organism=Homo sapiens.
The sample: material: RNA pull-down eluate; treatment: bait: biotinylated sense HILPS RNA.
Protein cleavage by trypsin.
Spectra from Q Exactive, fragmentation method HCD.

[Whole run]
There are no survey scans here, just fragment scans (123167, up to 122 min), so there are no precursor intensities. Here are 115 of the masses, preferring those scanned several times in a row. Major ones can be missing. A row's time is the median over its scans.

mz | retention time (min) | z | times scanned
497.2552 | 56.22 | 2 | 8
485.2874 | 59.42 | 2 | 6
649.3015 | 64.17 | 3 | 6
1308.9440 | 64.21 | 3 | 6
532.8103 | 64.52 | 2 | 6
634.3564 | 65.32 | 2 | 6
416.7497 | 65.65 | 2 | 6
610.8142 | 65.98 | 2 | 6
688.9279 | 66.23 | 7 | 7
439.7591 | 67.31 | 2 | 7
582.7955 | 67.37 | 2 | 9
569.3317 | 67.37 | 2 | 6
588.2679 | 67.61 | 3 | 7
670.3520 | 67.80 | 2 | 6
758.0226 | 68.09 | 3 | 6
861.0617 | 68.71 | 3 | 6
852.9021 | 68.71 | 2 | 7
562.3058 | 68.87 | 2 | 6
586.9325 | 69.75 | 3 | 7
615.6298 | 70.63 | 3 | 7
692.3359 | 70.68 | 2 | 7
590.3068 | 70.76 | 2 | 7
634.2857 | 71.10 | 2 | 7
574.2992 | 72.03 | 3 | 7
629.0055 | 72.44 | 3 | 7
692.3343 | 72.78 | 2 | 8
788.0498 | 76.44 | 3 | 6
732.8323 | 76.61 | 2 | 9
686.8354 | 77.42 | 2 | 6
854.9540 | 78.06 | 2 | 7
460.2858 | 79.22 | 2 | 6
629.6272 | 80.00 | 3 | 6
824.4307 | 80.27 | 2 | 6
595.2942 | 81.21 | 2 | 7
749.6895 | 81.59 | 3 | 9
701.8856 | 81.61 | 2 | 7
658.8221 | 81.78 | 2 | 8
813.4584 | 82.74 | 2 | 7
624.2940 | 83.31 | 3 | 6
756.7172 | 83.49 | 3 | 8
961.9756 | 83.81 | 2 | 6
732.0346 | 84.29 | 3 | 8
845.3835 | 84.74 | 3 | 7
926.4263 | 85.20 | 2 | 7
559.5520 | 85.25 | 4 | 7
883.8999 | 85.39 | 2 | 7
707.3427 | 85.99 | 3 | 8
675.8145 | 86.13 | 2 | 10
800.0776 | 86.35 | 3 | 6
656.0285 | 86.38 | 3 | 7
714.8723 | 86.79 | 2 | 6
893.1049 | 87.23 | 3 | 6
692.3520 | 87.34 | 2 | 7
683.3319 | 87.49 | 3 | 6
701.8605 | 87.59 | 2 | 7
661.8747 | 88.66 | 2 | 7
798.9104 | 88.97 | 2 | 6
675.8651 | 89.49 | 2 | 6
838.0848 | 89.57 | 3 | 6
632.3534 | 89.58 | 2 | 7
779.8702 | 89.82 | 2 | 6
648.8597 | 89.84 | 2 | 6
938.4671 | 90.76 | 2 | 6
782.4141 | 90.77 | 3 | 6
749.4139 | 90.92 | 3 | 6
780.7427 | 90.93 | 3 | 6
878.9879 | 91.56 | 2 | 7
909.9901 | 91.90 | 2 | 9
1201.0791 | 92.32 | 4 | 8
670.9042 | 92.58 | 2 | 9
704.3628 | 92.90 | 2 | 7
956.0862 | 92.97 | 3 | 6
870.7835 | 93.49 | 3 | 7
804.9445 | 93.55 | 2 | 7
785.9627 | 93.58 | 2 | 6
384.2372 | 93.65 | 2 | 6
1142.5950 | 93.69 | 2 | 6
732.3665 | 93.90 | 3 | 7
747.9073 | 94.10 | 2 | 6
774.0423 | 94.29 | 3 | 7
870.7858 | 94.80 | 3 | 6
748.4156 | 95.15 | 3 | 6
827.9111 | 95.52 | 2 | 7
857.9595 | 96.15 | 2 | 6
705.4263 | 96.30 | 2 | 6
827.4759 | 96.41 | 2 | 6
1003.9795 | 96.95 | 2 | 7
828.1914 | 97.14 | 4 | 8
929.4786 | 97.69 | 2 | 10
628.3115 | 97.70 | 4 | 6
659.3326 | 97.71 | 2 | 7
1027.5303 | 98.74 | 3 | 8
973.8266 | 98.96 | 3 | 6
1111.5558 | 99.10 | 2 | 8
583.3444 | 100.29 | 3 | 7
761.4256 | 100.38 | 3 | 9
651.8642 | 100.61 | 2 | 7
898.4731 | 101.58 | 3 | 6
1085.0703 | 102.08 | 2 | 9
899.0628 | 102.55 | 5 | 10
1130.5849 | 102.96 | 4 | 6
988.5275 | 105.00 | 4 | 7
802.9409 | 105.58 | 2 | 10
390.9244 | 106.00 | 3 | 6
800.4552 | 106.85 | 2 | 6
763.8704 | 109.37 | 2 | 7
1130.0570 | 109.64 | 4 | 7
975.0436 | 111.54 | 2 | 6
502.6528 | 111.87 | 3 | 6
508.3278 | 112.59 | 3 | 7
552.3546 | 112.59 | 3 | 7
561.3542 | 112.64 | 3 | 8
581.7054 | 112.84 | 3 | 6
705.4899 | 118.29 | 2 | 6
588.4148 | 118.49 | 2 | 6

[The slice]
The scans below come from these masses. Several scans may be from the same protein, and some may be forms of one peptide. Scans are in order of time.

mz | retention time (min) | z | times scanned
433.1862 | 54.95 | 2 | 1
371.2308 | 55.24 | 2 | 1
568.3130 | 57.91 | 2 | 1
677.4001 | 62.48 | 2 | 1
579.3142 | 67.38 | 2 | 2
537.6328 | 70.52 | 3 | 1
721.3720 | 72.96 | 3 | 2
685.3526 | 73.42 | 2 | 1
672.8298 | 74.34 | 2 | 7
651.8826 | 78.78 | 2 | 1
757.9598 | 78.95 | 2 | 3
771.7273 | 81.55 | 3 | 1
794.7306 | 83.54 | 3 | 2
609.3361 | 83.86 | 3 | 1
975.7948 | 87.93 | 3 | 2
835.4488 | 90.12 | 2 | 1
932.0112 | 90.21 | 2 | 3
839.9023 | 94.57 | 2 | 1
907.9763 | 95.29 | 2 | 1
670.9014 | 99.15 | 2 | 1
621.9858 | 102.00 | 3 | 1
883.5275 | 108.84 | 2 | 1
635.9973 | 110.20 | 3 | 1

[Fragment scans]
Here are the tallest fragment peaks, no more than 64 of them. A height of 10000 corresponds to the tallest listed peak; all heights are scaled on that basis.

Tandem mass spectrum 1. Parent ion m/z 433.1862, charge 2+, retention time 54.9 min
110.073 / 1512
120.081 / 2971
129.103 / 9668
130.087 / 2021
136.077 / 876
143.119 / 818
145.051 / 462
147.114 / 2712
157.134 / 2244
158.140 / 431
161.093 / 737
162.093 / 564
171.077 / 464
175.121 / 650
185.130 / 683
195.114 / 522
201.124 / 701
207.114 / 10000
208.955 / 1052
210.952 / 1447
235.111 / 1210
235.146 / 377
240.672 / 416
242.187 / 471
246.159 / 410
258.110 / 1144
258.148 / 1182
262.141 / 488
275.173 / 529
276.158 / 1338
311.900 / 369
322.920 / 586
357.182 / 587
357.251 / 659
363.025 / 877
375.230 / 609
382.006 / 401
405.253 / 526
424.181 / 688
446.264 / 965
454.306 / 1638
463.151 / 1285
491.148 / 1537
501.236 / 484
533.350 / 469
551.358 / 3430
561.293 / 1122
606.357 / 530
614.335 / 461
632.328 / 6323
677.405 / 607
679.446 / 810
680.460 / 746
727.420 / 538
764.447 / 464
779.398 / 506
What it could be:
* MEDDIDK (confidence 80%)
Ion assignments:
m/z 129.103: y1-H2O
m/z 130.087: y1-NH3
m/z 147.114: y1
m/z 262.141: y2
m/z 375.230: y3
m/z 424.181: prec-H2O(2+)
m/z 463.151: a4
m/z 491.148: b4

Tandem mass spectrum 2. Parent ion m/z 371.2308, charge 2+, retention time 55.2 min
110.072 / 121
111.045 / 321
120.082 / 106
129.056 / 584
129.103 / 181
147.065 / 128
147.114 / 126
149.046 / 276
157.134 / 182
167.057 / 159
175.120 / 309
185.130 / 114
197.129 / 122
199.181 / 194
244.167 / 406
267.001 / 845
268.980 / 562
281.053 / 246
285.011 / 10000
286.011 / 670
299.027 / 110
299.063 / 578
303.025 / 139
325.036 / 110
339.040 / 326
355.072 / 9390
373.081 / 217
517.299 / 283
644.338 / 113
What it could be: unidentified

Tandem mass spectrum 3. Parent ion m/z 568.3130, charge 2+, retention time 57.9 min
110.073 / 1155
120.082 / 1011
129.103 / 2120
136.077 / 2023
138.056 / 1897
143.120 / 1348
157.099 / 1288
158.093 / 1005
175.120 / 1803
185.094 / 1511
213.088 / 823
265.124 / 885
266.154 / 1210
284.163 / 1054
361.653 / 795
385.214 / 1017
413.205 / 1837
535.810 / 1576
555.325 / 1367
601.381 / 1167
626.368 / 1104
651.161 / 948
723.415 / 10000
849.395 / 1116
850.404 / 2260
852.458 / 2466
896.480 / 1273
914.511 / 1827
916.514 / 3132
What it could be:
* PSVEPAPPVSR (confidence 99%)
Ion assignments:
m/z 157.099: a2
m/z 158.093: y1-NH3
m/z 175.120: y1
m/z 185.094: b2
m/z 266.154: b3-H2O
m/z 284.163: b3
m/z 413.205: b4
m/z 555.325: y5
m/z 626.368: y6
m/z 723.415: y7
m/z 852.458: y8

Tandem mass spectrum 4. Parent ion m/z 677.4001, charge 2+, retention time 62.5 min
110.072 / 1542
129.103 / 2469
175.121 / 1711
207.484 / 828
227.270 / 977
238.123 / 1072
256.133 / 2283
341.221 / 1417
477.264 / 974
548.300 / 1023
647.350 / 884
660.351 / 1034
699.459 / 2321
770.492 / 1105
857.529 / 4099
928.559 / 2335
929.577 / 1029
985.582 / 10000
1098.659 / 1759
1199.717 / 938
What it could be:
* GPTLGASAPVTVKR (confidence 99%)
Ion assignments:
m/z 175.121: y1
m/z 238.123: b3-H2O
m/z 256.133: b3
m/z 699.459: y6
m/z 770.492: y7
m/z 857.529: y8
m/z 928.559: y9
m/z 985.582: y10
m/z 1098.659: y11
m/z 1199.717: y12

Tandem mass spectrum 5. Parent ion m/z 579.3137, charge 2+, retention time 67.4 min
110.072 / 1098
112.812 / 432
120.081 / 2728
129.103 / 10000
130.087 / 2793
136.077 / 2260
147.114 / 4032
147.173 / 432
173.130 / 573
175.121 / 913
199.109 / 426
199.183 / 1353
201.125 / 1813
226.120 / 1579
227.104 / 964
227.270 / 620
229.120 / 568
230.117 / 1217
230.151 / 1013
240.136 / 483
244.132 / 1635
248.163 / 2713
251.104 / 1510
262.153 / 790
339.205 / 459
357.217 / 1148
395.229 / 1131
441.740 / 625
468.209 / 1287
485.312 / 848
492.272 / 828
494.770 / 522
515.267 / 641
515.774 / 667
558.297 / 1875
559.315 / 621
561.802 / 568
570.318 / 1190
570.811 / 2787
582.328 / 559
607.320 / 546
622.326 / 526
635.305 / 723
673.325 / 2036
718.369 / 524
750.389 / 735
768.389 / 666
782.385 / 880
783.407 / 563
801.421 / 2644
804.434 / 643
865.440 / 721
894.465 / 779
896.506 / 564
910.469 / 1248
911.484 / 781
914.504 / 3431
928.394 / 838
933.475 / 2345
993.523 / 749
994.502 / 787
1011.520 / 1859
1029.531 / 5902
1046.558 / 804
What it could be:
* KDLKDYFTK (confidence 99%)
Ion assignments:
m/z 120.081: imm F
m/z 129.103: y1-H2O
m/z 130.087: y1-NH3
m/z 136.077: imm Y
m/z 147.114: y1
m/z 201.125: internal DL-CO
m/z 226.120: b2-H2O
m/z 227.104: b2-NH3
m/z 229.120: internal DL
m/z 230.151: y2-H2O
m/z 244.132: b2
m/z 248.163: y2
m/z 339.205: b3-H2O
m/z 357.217: b3
m/z 395.229: y3
m/z 485.312: b4
m/z 515.267: y8(2+)
m/z 558.297: y4
m/z 570.318: prec-H2O(2+)
m/z 570.811: prec-NH3(2+)
m/z 582.328: b5-H2O
m/z 673.325: y5
m/z 783.407: y6-H2O
m/z 801.421: y6
m/z 910.469: b7
m/z 914.504: y7
m/z 994.502: b8-NH3
m/z 1011.520: b8
m/z 1029.531: y8

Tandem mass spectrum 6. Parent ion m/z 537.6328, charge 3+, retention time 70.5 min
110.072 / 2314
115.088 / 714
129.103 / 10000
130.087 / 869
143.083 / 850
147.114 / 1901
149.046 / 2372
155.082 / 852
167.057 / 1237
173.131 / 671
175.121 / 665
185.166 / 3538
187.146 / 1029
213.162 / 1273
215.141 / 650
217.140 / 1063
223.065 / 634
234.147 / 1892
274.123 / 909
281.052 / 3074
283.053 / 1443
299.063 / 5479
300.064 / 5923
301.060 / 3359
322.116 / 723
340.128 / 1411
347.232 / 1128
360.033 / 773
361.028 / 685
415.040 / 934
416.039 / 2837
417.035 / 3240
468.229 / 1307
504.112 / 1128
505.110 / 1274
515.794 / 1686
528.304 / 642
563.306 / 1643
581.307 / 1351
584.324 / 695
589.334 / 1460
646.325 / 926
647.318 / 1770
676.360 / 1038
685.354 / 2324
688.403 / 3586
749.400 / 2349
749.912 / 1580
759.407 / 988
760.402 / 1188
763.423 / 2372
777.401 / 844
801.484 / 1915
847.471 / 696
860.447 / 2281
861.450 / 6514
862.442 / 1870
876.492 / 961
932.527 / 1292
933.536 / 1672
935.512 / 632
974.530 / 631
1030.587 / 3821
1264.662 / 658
What it could be:
* IKSDHPGISITDLSK (confidence 99%)
Ion assignments:
m/z 110.072: imm H
m/z 129.103: y1-H2O
m/z 130.087: y1-NH3
m/z 147.114: y1
m/z 234.147: y2
m/z 322.116: internal SDH-H2O
m/z 340.128: internal SDH
m/z 347.232: y3
m/z 515.794: y10(2+)
m/z 563.306: y5
m/z 581.307: b5
m/z 584.324: y11(2+)
m/z 676.360: y13-H2O(2+)
m/z 685.354: y13(2+)
m/z 749.400: y14(2+)
m/z 763.423: y7
m/z 933.536: y9
m/z 935.512: b9
m/z 1030.587: y10
m/z 1264.662: b12

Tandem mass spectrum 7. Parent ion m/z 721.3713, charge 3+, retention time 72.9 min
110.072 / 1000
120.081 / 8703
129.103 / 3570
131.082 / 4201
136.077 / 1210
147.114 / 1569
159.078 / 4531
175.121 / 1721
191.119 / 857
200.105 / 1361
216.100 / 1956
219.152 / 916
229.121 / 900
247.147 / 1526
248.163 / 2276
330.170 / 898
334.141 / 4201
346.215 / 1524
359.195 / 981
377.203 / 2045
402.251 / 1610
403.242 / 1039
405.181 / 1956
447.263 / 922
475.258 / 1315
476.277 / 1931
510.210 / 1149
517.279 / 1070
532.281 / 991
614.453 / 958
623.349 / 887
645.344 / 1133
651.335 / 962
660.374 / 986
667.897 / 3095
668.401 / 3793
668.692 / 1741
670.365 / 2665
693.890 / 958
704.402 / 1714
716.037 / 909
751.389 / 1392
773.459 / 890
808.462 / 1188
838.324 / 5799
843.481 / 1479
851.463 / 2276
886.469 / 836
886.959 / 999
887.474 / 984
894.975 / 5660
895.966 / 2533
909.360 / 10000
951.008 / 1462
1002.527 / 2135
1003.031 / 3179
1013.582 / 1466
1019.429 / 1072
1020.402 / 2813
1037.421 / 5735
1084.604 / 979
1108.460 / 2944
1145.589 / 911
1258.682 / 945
What it could be:
* SASQSSLDKLDQELKEQQK (confidence 99%)
Ion assignments:
m/z 129.103: y1-H2O
m/z 131.082: a2
m/z 147.114: y1
m/z 159.078: b2
m/z 532.281: y4
m/z 660.374: y5
m/z 693.890: y11(2+)
m/z 773.459: y6
m/z 851.463: y14(2+)
m/z 886.469: y15-NH3(2+)
m/z 894.975: y15(2+)
m/z 1002.527: y17(2+)
m/z 1003.031: y17(2+) iso1
m/z 1145.589: y9
m/z 1258.682: y10

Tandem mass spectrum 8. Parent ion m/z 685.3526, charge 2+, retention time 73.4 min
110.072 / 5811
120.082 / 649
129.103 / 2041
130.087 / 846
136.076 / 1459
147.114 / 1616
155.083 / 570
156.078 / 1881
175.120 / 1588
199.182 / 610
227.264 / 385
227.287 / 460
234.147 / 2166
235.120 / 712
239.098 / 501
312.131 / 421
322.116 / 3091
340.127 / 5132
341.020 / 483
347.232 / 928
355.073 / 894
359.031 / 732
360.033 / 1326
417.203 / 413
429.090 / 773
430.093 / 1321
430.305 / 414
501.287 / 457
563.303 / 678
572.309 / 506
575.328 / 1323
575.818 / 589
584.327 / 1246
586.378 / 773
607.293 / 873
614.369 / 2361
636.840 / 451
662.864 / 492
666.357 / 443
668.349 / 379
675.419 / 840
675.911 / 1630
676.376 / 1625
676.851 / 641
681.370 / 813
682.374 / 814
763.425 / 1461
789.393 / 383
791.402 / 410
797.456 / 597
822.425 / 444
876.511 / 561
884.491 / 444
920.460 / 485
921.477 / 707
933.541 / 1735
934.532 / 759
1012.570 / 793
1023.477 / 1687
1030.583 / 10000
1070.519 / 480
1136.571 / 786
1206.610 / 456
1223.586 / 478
Against scan 6, the neutral mass is about 241.19 Da lighter. Shared peaks include that scan's y1, y2, y3, y5, y7, y9, y10 and y11(2+). Moved by the same mass: scan 6's b5 to 340.127 (b3 here), b12 to 1023.477 (b10 here).
What it could be:
* SDHPGISITDLSK (confidence 99%)
Ion assignments:
m/z 110.072: imm H
m/z 129.103: y1-H2O
m/z 130.087: y1-NH3
m/z 147.114: y1
m/z 155.083: internal PG
m/z 234.147: y2
m/z 235.120: internal HP
m/z 312.131: a3
m/z 322.116: b3-H2O
m/z 340.127: b3
m/z 347.232: y3
m/z 417.203: internal SITD
m/z 563.303: y5
m/z 575.328: y11-H2O(2+)
m/z 575.818: y11-NH3(2+)
m/z 584.327: y11(2+)
m/z 607.293: b6
m/z 676.851: prec-NH3(2+)
m/z 763.425: y7
m/z 789.393: b8-H2O
m/z 876.511: y8
m/z 933.541: y9
m/z 1012.570: y10-H2O
m/z 1023.477: b10
m/z 1030.583: y10
m/z 1136.571: b11
m/z 1223.586: b12

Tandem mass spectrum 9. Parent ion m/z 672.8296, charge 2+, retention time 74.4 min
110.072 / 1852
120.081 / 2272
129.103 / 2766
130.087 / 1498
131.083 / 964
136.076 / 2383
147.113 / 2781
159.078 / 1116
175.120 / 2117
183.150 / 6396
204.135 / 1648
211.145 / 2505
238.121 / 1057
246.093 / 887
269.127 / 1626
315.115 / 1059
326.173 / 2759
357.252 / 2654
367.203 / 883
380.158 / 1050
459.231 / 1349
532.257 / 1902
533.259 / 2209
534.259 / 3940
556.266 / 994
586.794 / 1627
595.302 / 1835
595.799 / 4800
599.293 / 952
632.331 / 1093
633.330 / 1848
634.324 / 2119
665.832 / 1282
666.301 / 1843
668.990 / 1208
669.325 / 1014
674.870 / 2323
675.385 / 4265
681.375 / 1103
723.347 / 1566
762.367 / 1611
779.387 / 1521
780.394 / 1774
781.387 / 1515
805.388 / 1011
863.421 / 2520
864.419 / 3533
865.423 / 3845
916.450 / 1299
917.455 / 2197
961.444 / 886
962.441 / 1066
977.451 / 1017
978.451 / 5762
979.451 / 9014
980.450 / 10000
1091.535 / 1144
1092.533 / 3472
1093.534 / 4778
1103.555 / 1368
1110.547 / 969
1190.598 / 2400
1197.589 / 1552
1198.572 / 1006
What it could be:
* FSSIEREEYGK (confidence 99%)
Ion assignments:
m/z 120.081: imm F
m/z 129.103: y1-H2O
m/z 130.087: y1-NH3
m/z 136.076: imm Y
m/z 147.113: y1
m/z 204.135: y2
m/z 367.203: y3
m/z 599.293: y10(2+)
m/z 781.387: y6
m/z 978.451: b8
m/z 1092.533: y9-H2O
m/z 1110.547: y9
m/z 1197.589: y10

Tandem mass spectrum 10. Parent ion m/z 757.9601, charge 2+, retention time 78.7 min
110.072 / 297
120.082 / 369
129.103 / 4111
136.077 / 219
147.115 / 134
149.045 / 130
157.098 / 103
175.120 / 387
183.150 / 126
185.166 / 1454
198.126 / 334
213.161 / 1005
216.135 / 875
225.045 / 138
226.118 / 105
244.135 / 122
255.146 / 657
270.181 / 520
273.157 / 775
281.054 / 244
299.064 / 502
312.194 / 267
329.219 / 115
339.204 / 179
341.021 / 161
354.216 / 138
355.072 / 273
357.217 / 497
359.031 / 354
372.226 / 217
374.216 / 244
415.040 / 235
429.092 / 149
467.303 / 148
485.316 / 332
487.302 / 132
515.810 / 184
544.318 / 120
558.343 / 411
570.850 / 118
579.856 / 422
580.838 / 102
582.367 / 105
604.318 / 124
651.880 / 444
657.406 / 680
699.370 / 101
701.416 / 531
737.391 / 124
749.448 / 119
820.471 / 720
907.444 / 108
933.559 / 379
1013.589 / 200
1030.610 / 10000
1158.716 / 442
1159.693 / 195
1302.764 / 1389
What it could be:
* IVGSKPLYVALAQR (confidence 99%)
Ion assignments:
m/z 129.103: internal VG-CO
m/z 136.077: imm Y
m/z 157.098: internal VG
m/z 175.120: y1
m/z 185.166: a2
m/z 198.126: internal SK-H2O
m/z 213.161: b2
m/z 216.135: internal SK
m/z 255.146: internal GSK-H2O
m/z 270.181: b3
m/z 273.157: internal GSK
m/z 329.219: a4
m/z 339.204: b4-H2O
m/z 357.217: b4
m/z 372.226: internal VGSK
m/z 374.216: y3
m/z 467.303: b5-H2O
m/z 485.316: b5
m/z 487.302: y4
m/z 515.810: y9(2+)
m/z 544.318: internal PLYVA
m/z 558.343: y5
m/z 579.856: y10(2+)
m/z 582.367: b6
m/z 651.880: y12(2+)
m/z 657.406: y6
m/z 701.416: y13(2+)
m/z 749.448: prec-NH3(2+)
m/z 820.471: y7
m/z 933.559: y8
m/z 1013.589: y9-NH3
m/z 1030.610: y9
m/z 1158.716: y10
m/z 1302.764: y12

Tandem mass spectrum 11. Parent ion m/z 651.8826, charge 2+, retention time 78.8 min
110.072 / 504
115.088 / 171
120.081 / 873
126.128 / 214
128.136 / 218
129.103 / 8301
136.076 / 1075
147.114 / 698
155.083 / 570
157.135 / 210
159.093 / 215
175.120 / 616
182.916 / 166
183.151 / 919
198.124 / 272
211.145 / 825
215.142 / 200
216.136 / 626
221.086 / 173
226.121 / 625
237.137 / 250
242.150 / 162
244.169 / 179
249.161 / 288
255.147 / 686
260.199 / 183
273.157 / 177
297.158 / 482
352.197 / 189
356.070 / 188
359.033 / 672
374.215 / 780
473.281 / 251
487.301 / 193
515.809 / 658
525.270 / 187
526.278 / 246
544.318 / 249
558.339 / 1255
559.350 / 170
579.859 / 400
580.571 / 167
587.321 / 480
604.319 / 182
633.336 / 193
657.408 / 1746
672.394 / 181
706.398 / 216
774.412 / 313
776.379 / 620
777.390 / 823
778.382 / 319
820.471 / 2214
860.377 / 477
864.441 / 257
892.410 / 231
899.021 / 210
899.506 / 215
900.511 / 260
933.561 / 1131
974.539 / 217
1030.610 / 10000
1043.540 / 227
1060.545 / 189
Against scan 10, the neutral mass is about 212.15 Da lighter. The peaks in common include scan 10's y4, y5, y6, y7, y8, y9, y9(2+) and y10(2+). Moved by the same mass: scan 10's b5 to 273.157 (b3 here).
What it could be:
* GSKPLYVALAQR (confidence 99%)
Ion assignments:
m/z 136.076: imm Y
m/z 175.120: y1
m/z 183.151: internal PL-CO
m/z 198.124: internal SK-H2O
m/z 211.145: internal PL
m/z 216.136: internal SK
m/z 255.147: b3-H2O
m/z 273.157: b3
m/z 352.197: b4-H2O
m/z 374.215: y3
m/z 473.281: internal PLYV
m/z 487.301: y4
m/z 515.809: y9(2+)
m/z 544.318: internal PLYVA
m/z 558.339: y5
m/z 579.859: y10(2+)
m/z 657.408: y6
m/z 820.471: y7
m/z 933.561: y8
m/z 1030.610: y9

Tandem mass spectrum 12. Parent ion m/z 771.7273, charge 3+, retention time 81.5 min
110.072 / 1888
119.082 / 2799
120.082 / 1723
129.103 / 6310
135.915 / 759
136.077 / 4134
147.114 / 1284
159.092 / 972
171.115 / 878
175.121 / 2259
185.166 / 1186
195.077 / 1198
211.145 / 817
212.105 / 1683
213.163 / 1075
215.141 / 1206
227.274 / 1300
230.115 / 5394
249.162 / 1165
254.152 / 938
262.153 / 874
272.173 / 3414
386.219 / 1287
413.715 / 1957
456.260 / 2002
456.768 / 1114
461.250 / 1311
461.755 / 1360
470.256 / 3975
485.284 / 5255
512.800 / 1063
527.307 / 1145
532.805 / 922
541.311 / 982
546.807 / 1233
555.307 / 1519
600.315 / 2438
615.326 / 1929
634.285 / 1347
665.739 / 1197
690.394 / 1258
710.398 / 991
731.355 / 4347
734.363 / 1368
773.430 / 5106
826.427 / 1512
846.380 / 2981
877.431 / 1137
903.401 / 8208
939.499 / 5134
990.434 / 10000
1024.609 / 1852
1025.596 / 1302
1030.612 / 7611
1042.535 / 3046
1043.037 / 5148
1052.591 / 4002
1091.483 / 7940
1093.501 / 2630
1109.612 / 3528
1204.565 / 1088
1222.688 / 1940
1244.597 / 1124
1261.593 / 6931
What it could be:
* TQTQRPNLIGLTSGDMDVNPR (confidence 99%)
Ion assignments:
m/z 171.115: internal IG
m/z 175.121: y1
m/z 212.105: b2-H2O
m/z 215.141: internal LT
m/z 230.115: b2
m/z 272.173: y2
m/z 386.219: y3
m/z 413.715: b7(2+)
m/z 461.250: b8-H2O(2+)
m/z 461.755: b8-H2O(2+) iso1
m/z 470.256: b8(2+)
m/z 485.284: y4
m/z 555.307: b10(2+)
m/z 600.315: y5
m/z 615.326: b5
m/z 731.355: y6
m/z 826.427: b7
m/z 846.380: y7
m/z 903.401: y8
m/z 939.499: b8
m/z 990.434: y9
m/z 1042.535: y19(2+)
m/z 1043.037: y19(2+) iso1
m/z 1052.591: b9
m/z 1091.483: y10
m/z 1109.612: b10
m/z 1204.565: y11
m/z 1222.688: b11
m/z 1261.593: y12

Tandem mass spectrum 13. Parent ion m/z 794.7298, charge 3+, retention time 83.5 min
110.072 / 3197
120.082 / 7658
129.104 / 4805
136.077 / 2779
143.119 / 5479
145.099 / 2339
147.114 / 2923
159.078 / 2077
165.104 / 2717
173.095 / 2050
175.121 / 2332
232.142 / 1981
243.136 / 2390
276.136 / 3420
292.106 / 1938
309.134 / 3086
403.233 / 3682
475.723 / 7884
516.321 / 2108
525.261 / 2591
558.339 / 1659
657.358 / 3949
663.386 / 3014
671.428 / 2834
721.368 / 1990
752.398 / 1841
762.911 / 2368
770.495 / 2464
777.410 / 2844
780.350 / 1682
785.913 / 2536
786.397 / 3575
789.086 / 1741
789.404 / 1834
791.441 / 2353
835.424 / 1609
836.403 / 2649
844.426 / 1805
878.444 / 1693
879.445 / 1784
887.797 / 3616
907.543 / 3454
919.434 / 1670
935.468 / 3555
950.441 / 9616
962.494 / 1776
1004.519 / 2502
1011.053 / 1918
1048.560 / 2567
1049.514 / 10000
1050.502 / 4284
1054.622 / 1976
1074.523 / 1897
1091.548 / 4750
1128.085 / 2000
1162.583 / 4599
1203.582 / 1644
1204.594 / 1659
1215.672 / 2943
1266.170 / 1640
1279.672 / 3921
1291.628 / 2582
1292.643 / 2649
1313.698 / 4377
What it could be: unassigned

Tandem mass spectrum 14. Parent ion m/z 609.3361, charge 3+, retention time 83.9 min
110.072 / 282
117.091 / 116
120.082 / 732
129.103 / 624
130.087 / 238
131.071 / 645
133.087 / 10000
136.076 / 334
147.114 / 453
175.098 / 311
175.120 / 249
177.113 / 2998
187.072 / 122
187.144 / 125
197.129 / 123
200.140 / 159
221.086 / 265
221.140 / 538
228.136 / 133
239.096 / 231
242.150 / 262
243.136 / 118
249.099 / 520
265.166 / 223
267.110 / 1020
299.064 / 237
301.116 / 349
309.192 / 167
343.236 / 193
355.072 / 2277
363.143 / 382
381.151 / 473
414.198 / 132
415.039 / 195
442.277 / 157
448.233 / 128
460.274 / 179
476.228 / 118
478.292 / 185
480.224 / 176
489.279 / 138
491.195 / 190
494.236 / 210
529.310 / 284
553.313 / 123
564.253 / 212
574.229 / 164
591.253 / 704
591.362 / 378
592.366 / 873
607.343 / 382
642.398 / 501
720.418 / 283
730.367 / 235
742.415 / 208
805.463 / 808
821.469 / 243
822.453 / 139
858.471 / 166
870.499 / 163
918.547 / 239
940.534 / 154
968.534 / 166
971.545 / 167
What it could be:
* RGFVFITFKEEEPVK (confidence 90%)
Ion assignments:
m/z 120.082: imm F
m/z 129.103: y1-H2O
m/z 130.087: y1-NH3
m/z 147.114: y1
m/z 343.236: y3
m/z 460.274: b4
m/z 607.343: b5
m/z 720.418: b6
m/z 730.367: y6
m/z 821.469: b7
m/z 858.471: y7
m/z 968.534: b8
Further peaks fit a co-eluting peptide: DANLYISGLPR (2+), giving y1 175.120, b2 187.072, b3 301.116, b4 414.198, y4 442.277, y5 529.310, y6 642.398, y7 805.463, y8 918.547

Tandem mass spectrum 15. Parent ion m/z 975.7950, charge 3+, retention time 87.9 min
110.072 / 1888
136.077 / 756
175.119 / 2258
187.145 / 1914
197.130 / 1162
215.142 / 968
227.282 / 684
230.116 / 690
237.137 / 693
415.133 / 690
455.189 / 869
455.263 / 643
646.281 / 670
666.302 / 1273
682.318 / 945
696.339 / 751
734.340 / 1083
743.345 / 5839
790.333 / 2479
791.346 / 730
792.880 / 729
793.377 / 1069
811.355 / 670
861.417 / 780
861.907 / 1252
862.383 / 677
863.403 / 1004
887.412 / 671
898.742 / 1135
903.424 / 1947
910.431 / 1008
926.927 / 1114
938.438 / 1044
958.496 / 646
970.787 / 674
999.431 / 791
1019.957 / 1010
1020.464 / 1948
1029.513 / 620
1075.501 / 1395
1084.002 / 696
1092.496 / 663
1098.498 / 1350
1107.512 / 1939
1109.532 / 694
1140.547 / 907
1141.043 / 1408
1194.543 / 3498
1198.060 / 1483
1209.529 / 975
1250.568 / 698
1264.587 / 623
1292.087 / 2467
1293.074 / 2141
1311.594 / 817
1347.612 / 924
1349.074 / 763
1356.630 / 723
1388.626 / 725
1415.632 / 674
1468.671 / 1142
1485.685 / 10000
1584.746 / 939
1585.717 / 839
What it could be:
* LTQGMDIQWMHVPGHSGFIGNEEADR (confidence 99%)
Ion assignments:
m/z 110.072: imm H
m/z 175.119: y1
m/z 187.145: a2
m/z 197.130: b2-H2O
m/z 215.142: b2
m/z 230.116: internal TQ
m/z 237.137: internal HV
m/z 455.189: internal WMH
m/z 646.281: b6
m/z 666.302: y12(2+)
m/z 734.340: y14-H2O(2+)
m/z 743.345: y14(2+)
m/z 790.333: y7
m/z 792.880: y15(2+)
m/z 793.377: y15(2+) iso1
m/z 861.417: y16(2+)
m/z 903.424: y8
m/z 926.927: y17(2+)
m/z 938.438: b17(2+)
m/z 1019.957: y18(2+)
m/z 1020.464: y18(2+) iso1
m/z 1084.002: y19(2+)
m/z 1107.512: y10
m/z 1140.547: y20(2+)
m/z 1141.043: y20(2+) iso1
m/z 1194.543: y11
m/z 1198.060: y21(2+)
m/z 1292.087: y23(2+)
m/z 1347.612: y24-NH3(2+)
m/z 1388.626: y13
m/z 1468.671: y14-NH3
m/z 1485.685: y14
m/z 1584.746: y15

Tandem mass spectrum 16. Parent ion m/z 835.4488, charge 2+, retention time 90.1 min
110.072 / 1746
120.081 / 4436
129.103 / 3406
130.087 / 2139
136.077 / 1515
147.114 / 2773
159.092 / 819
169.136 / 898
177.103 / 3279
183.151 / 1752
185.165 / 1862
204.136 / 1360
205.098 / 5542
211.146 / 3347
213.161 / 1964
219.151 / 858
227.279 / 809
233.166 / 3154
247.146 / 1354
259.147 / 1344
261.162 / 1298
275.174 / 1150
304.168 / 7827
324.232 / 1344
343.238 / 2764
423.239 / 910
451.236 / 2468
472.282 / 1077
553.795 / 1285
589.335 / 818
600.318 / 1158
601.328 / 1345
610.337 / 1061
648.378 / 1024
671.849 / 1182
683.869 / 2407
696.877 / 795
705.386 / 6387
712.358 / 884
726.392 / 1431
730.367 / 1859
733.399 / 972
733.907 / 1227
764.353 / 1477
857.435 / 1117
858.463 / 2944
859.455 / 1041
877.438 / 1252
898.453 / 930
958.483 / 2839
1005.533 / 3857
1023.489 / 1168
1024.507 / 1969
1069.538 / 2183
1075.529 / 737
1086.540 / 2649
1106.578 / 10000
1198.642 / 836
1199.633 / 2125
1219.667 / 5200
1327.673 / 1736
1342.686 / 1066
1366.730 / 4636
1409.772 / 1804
Relative to scan 14, the neutral mass is about 156.10 Da lighter. Recurring here: scan 14's y1, y3, y6 and y7. Moved by the same mass: scan 14's b4 to 304.168 (b3 here), b5 to 451.236 (b4 here).
What it could be:
* GFVFITFKEEEPVK (confidence 99%)
Ion assignments:
m/z 120.081: imm F
m/z 129.103: y1-H2O
m/z 130.087: y1-NH3
m/z 147.114: y1
m/z 177.103: a2
m/z 205.098: b2
m/z 219.151: internal FV-CO
m/z 233.166: internal FI-CO
m/z 247.146: internal FV
m/z 261.162: internal FI
m/z 304.168: b3
m/z 343.238: y3
m/z 423.239: a4
m/z 451.236: b4
m/z 472.282: y4
m/z 553.795: y9(2+)
m/z 601.328: y5
m/z 610.337: y10(2+)
m/z 683.869: y11(2+)
m/z 712.358: y6-H2O
m/z 730.367: y6
m/z 733.399: y12(2+)
m/z 733.907: y12(2+) iso1
m/z 858.463: y7
m/z 1005.533: y8
m/z 1106.578: y9
m/z 1219.667: y10
m/z 1327.673: b11
m/z 1366.730: y11

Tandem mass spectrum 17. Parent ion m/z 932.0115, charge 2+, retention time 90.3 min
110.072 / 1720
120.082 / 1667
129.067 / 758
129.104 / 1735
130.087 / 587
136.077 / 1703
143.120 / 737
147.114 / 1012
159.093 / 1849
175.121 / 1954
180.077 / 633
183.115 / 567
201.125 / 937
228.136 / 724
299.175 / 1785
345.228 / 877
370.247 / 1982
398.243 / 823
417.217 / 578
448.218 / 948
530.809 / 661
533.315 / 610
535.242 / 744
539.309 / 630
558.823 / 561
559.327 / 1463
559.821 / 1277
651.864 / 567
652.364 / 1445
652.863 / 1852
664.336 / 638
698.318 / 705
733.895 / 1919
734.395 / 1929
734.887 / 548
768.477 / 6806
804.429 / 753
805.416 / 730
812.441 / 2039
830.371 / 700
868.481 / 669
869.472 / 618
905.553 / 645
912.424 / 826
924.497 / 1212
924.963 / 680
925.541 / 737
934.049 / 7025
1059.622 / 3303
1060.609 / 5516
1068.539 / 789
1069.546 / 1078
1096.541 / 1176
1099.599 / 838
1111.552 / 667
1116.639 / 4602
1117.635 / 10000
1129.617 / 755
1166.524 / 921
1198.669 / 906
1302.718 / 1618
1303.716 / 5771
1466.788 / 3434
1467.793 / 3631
What it could be:
* AGIGVYWGPGHPLNVGIR (confidence 99%)
Ion assignments:
m/z 110.072: imm H
m/z 129.067: b2
m/z 136.077: imm Y
m/z 159.093: imm W
m/z 175.121: y1
m/z 228.136: internal GIG
m/z 299.175: b4
m/z 345.228: y3
m/z 370.247: a5
m/z 398.243: b5
m/z 558.823: y11(2+)
m/z 651.864: y12(2+)
m/z 768.477: y7
m/z 1059.622: y10
m/z 1116.639: y11
m/z 1302.718: y12

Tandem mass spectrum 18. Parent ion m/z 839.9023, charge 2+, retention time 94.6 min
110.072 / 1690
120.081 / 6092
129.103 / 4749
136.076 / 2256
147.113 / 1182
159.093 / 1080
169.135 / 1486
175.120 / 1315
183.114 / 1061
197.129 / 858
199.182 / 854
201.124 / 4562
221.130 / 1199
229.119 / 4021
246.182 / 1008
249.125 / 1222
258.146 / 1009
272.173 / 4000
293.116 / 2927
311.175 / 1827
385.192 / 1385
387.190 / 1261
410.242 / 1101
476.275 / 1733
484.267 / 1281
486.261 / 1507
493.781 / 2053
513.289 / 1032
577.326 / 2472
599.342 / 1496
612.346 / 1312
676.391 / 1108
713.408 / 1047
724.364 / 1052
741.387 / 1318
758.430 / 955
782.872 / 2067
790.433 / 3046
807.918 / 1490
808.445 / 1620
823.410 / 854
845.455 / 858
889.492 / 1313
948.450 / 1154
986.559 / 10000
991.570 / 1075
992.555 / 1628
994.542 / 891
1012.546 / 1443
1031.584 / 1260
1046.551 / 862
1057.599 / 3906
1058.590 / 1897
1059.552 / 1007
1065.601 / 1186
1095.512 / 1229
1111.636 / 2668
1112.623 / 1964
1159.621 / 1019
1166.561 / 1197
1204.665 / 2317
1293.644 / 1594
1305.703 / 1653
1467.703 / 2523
What it could be:
* NPPGFAFVE(+57.02)FEDPR (confidence 30%)
* NPPGFAFVEFE(+57.02)DPR (confidence 30%)
* NPPGFAFVEFED(+57.02)PR (confidence 15%)
Too few site-determining ions to place the modification firmly.
Ion assignments, taking the likeliest candidate:
m/z 120.081: imm F
m/z 175.120: y1
m/z 272.173: y2
m/z 782.872: y13(2+)
m/z 948.450: y7
m/z 1095.512: y8
m/z 1166.561: y9
m/z 1467.703: y12

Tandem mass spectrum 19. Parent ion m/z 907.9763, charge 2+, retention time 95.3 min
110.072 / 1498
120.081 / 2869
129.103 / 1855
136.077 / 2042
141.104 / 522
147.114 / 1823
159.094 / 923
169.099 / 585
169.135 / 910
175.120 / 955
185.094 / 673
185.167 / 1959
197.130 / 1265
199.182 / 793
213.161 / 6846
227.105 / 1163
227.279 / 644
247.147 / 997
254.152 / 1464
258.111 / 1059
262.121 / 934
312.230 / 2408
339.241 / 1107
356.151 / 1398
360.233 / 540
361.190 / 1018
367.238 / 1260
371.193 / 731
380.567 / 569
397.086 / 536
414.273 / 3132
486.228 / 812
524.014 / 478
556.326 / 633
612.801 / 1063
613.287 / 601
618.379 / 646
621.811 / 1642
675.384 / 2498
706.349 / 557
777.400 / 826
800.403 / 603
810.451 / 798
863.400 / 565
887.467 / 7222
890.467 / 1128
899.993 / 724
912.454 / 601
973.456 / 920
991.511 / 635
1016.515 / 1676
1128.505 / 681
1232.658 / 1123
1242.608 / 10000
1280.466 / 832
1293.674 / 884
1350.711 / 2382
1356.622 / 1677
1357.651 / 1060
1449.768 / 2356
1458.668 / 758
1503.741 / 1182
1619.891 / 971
What it could be:
* VLVFNPEEPDGGFPGLK (confidence 99%)
Ion assignments:
m/z 120.081: imm F
m/z 129.103: y1-H2O
m/z 147.114: y1
m/z 185.167: a2
m/z 213.161: b2
m/z 227.105: internal PE
m/z 247.147: internal VF
m/z 262.121: internal FN
m/z 312.230: b3
m/z 356.151: internal PEE
m/z 360.233: internal LVF
m/z 361.190: internal VFN
m/z 414.273: y4
m/z 556.326: b5-NH3
m/z 612.801: y12-H2O(2+)
m/z 613.287: y12-NH3(2+)
m/z 621.811: y12(2+)
m/z 675.384: y7
m/z 887.467: y9
m/z 1016.515: y10
m/z 1242.608: y12
m/z 1503.741: y14

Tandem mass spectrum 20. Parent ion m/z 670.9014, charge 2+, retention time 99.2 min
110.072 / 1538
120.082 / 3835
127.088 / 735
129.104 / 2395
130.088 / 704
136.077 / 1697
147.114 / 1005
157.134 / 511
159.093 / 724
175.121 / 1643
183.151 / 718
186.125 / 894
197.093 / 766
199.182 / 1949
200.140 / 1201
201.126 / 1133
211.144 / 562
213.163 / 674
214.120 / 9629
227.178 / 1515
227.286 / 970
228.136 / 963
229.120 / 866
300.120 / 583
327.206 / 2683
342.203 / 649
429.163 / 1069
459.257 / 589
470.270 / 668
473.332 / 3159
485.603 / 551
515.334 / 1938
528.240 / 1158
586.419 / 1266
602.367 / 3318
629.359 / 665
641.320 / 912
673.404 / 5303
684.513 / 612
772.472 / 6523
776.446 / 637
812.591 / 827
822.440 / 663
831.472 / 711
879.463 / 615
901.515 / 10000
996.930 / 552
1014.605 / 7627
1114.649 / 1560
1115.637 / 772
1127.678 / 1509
What it could be:
* VNILEVASGAVLR (confidence 99%)
Ion assignments:
m/z 175.121: y1
m/z 186.125: a2
m/z 197.093: b2-NH3
m/z 199.182: internal IL-CO
m/z 200.140: internal NI-CO
m/z 201.126: internal EV-CO
m/z 213.163: internal VL
m/z 214.120: b2
m/z 227.178: internal IL
m/z 228.136: internal NI
m/z 229.120: internal EV
m/z 327.206: b3
m/z 342.203: internal LEV
m/z 515.334: y5
m/z 602.367: y6
m/z 673.404: y7
m/z 772.472: y8
m/z 901.515: y9
m/z 1014.605: y10
m/z 1127.678: y11

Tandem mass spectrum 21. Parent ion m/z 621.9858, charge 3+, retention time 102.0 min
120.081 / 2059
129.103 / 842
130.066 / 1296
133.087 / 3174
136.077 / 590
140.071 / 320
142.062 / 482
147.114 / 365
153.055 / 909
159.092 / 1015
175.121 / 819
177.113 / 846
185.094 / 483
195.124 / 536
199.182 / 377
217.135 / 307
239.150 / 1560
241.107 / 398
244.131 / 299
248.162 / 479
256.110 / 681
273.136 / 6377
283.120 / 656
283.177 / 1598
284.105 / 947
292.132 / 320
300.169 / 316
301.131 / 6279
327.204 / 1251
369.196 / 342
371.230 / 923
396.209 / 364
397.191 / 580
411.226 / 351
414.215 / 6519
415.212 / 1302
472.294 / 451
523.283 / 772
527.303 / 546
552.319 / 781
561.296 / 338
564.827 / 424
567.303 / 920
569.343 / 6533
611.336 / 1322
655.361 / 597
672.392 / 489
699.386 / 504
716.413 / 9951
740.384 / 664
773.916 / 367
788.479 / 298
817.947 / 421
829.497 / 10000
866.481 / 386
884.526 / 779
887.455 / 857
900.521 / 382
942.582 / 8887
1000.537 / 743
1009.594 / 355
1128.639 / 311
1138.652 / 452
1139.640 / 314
What it could be:
* ETSGFVDKLFESLYTK (confidence 90%)
Ion assignments:
m/z 120.081: imm F
m/z 129.103: y1-H2O
m/z 136.077: imm Y
m/z 147.114: y1
m/z 248.162: y2
m/z 411.226: y3
m/z 564.827: y9(2+)
m/z 611.336: y5
m/z 740.384: y6
m/z 773.916: y13(2+)
m/z 887.455: y7
m/z 1000.537: y8
m/z 1128.639: y9

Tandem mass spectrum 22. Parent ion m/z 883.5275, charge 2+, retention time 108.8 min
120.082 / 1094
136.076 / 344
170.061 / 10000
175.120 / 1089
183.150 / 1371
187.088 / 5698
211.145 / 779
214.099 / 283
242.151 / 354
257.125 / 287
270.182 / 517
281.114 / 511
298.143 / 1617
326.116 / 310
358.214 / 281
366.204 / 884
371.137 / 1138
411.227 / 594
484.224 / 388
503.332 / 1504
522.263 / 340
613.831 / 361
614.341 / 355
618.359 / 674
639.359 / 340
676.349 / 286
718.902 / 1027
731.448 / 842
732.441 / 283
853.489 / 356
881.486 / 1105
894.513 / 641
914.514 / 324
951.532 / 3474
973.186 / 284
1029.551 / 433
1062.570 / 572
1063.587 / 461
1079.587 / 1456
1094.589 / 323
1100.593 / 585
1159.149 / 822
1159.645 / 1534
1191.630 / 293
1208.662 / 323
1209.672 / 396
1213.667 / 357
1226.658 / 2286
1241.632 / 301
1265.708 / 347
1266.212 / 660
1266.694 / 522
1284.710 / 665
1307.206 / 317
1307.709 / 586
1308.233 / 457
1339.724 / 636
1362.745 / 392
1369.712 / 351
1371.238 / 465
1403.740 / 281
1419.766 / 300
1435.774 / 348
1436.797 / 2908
What it could be:
* GIVLVALADGTLAIFHR (confidence 90%)
Ion assignments:
m/z 120.082: imm F
m/z 175.120: y1
m/z 270.182: b3
m/z 914.514: y8
m/z 1029.551: y9
m/z 1100.593: y10
m/z 1213.667: y11
m/z 1266.694: y12-H2O
m/z 1284.710: y12

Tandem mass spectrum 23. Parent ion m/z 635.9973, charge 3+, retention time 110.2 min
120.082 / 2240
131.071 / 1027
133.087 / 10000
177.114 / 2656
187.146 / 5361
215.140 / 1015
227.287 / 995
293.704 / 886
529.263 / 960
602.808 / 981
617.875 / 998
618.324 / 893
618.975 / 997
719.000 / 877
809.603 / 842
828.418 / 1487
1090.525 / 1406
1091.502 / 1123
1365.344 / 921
What it could be:
* TLQAAAFLDFLWHNMK (confidence 90%)
Ion assignments:
m/z 120.082: imm F
m/z 187.146: a2
m/z 215.140: b2
m/z 529.263: y4
m/z 828.418: y6
m/z 1090.525: y8

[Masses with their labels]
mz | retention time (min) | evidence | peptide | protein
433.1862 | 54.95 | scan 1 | MEDDIDK (uncertain) | EED, if the peptide is right
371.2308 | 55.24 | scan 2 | unknown | -
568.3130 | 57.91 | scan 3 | PSVEPAPPVSR | RNASEH1
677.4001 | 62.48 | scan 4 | GPTLGASAPVTVKR | MSL2
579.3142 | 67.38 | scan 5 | KDLKDYFTK | HNRNPAB
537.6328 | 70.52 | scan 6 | IKSDHPGISITDLSK | SSRP1
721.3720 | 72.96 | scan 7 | SASQSSLDKLDQELKEQQK | SPAG9
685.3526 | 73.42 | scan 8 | SDHPGISITDLSK | SSRP1
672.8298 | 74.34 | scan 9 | FSSIEREEYGK | SSRP1
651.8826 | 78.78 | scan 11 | GSKPLYVALAQR | PABPC4
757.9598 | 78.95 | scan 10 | IVGSKPLYVALAQR | PABPC4
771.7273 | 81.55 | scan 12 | TQTQRPNLIGLTSGDMDVNPR | RBM27
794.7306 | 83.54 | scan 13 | unknown | -
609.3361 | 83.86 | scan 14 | RGFVFITFKEEEPVK | HNRNPAB
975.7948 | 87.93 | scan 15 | LTQGMDIQWMHVPGHSGFIGNEEADR | RNASEH1
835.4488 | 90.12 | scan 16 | GFVFITFKEEEPVK | HNRNPAB
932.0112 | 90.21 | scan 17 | AGIGVYWGPGHPLNVGIR | RNASEH1
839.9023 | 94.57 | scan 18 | NPPGFAFVE(+57.02)FEDPR (only a guess) | SRSF7 (or a close relative), if the peptide is right
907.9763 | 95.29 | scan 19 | VLVFNPEEPDGGFPGLK | KIF18B
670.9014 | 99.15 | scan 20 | VNILEVASGAVLR | TBL3
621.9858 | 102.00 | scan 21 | ETSGFVDKLFESLYTK | RBM27
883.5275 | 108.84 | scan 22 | GIVLVALADGTLAIFHR | SPAG9
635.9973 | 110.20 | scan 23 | TLQAAAFLDFLWHNMK | TBL3

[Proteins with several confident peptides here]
- Scans 3, 15 and 17: 3 peptides of Ribonuclease H1 (RNASEH1, O60930). These scans cover residues 120-130, 158-175 and 250-275 of its 286 residues.
- Scans 5, 14 and 16: 3 peptides of Heterogeneous nuclear ribonucleoprotein A/B (HNRNPAB, Q99729). These scans cover residues 83-91 and 195-209 of its 332 residues.
- Scans 6, 8 and 9: 3 peptides of FACT complex subunit SSRP1 (SSRP1, Q08945). These scans cover residues 403-413 and 565-579 of its 709 residues.
- Scans 7 and 22: 2 peptides of C-Jun-amino-terminal kinase-interacting protein 4 (SPAG9, O60271). These scans cover residues 728-746 and 1011-1027 of its 1321 residues.
- Scans 10 and 11: 2 peptides of Polyadenylate-binding protein 4 (PABPC4, Q13310). These scans cover residues 357-370 of its 644 residues.
- Scans 12 and 21: 2 peptides of RNA-binding protein 27 (RBM27, Q9P2N5). These scans cover residues 60-75 and 511-531 of its 1060 residues.
- Scans 20 and 23: 2 peptides of Transducin beta-like protein 3 (TBL3, Q12788). These scans cover residues 47-59 and 774-789 of its 808 residues.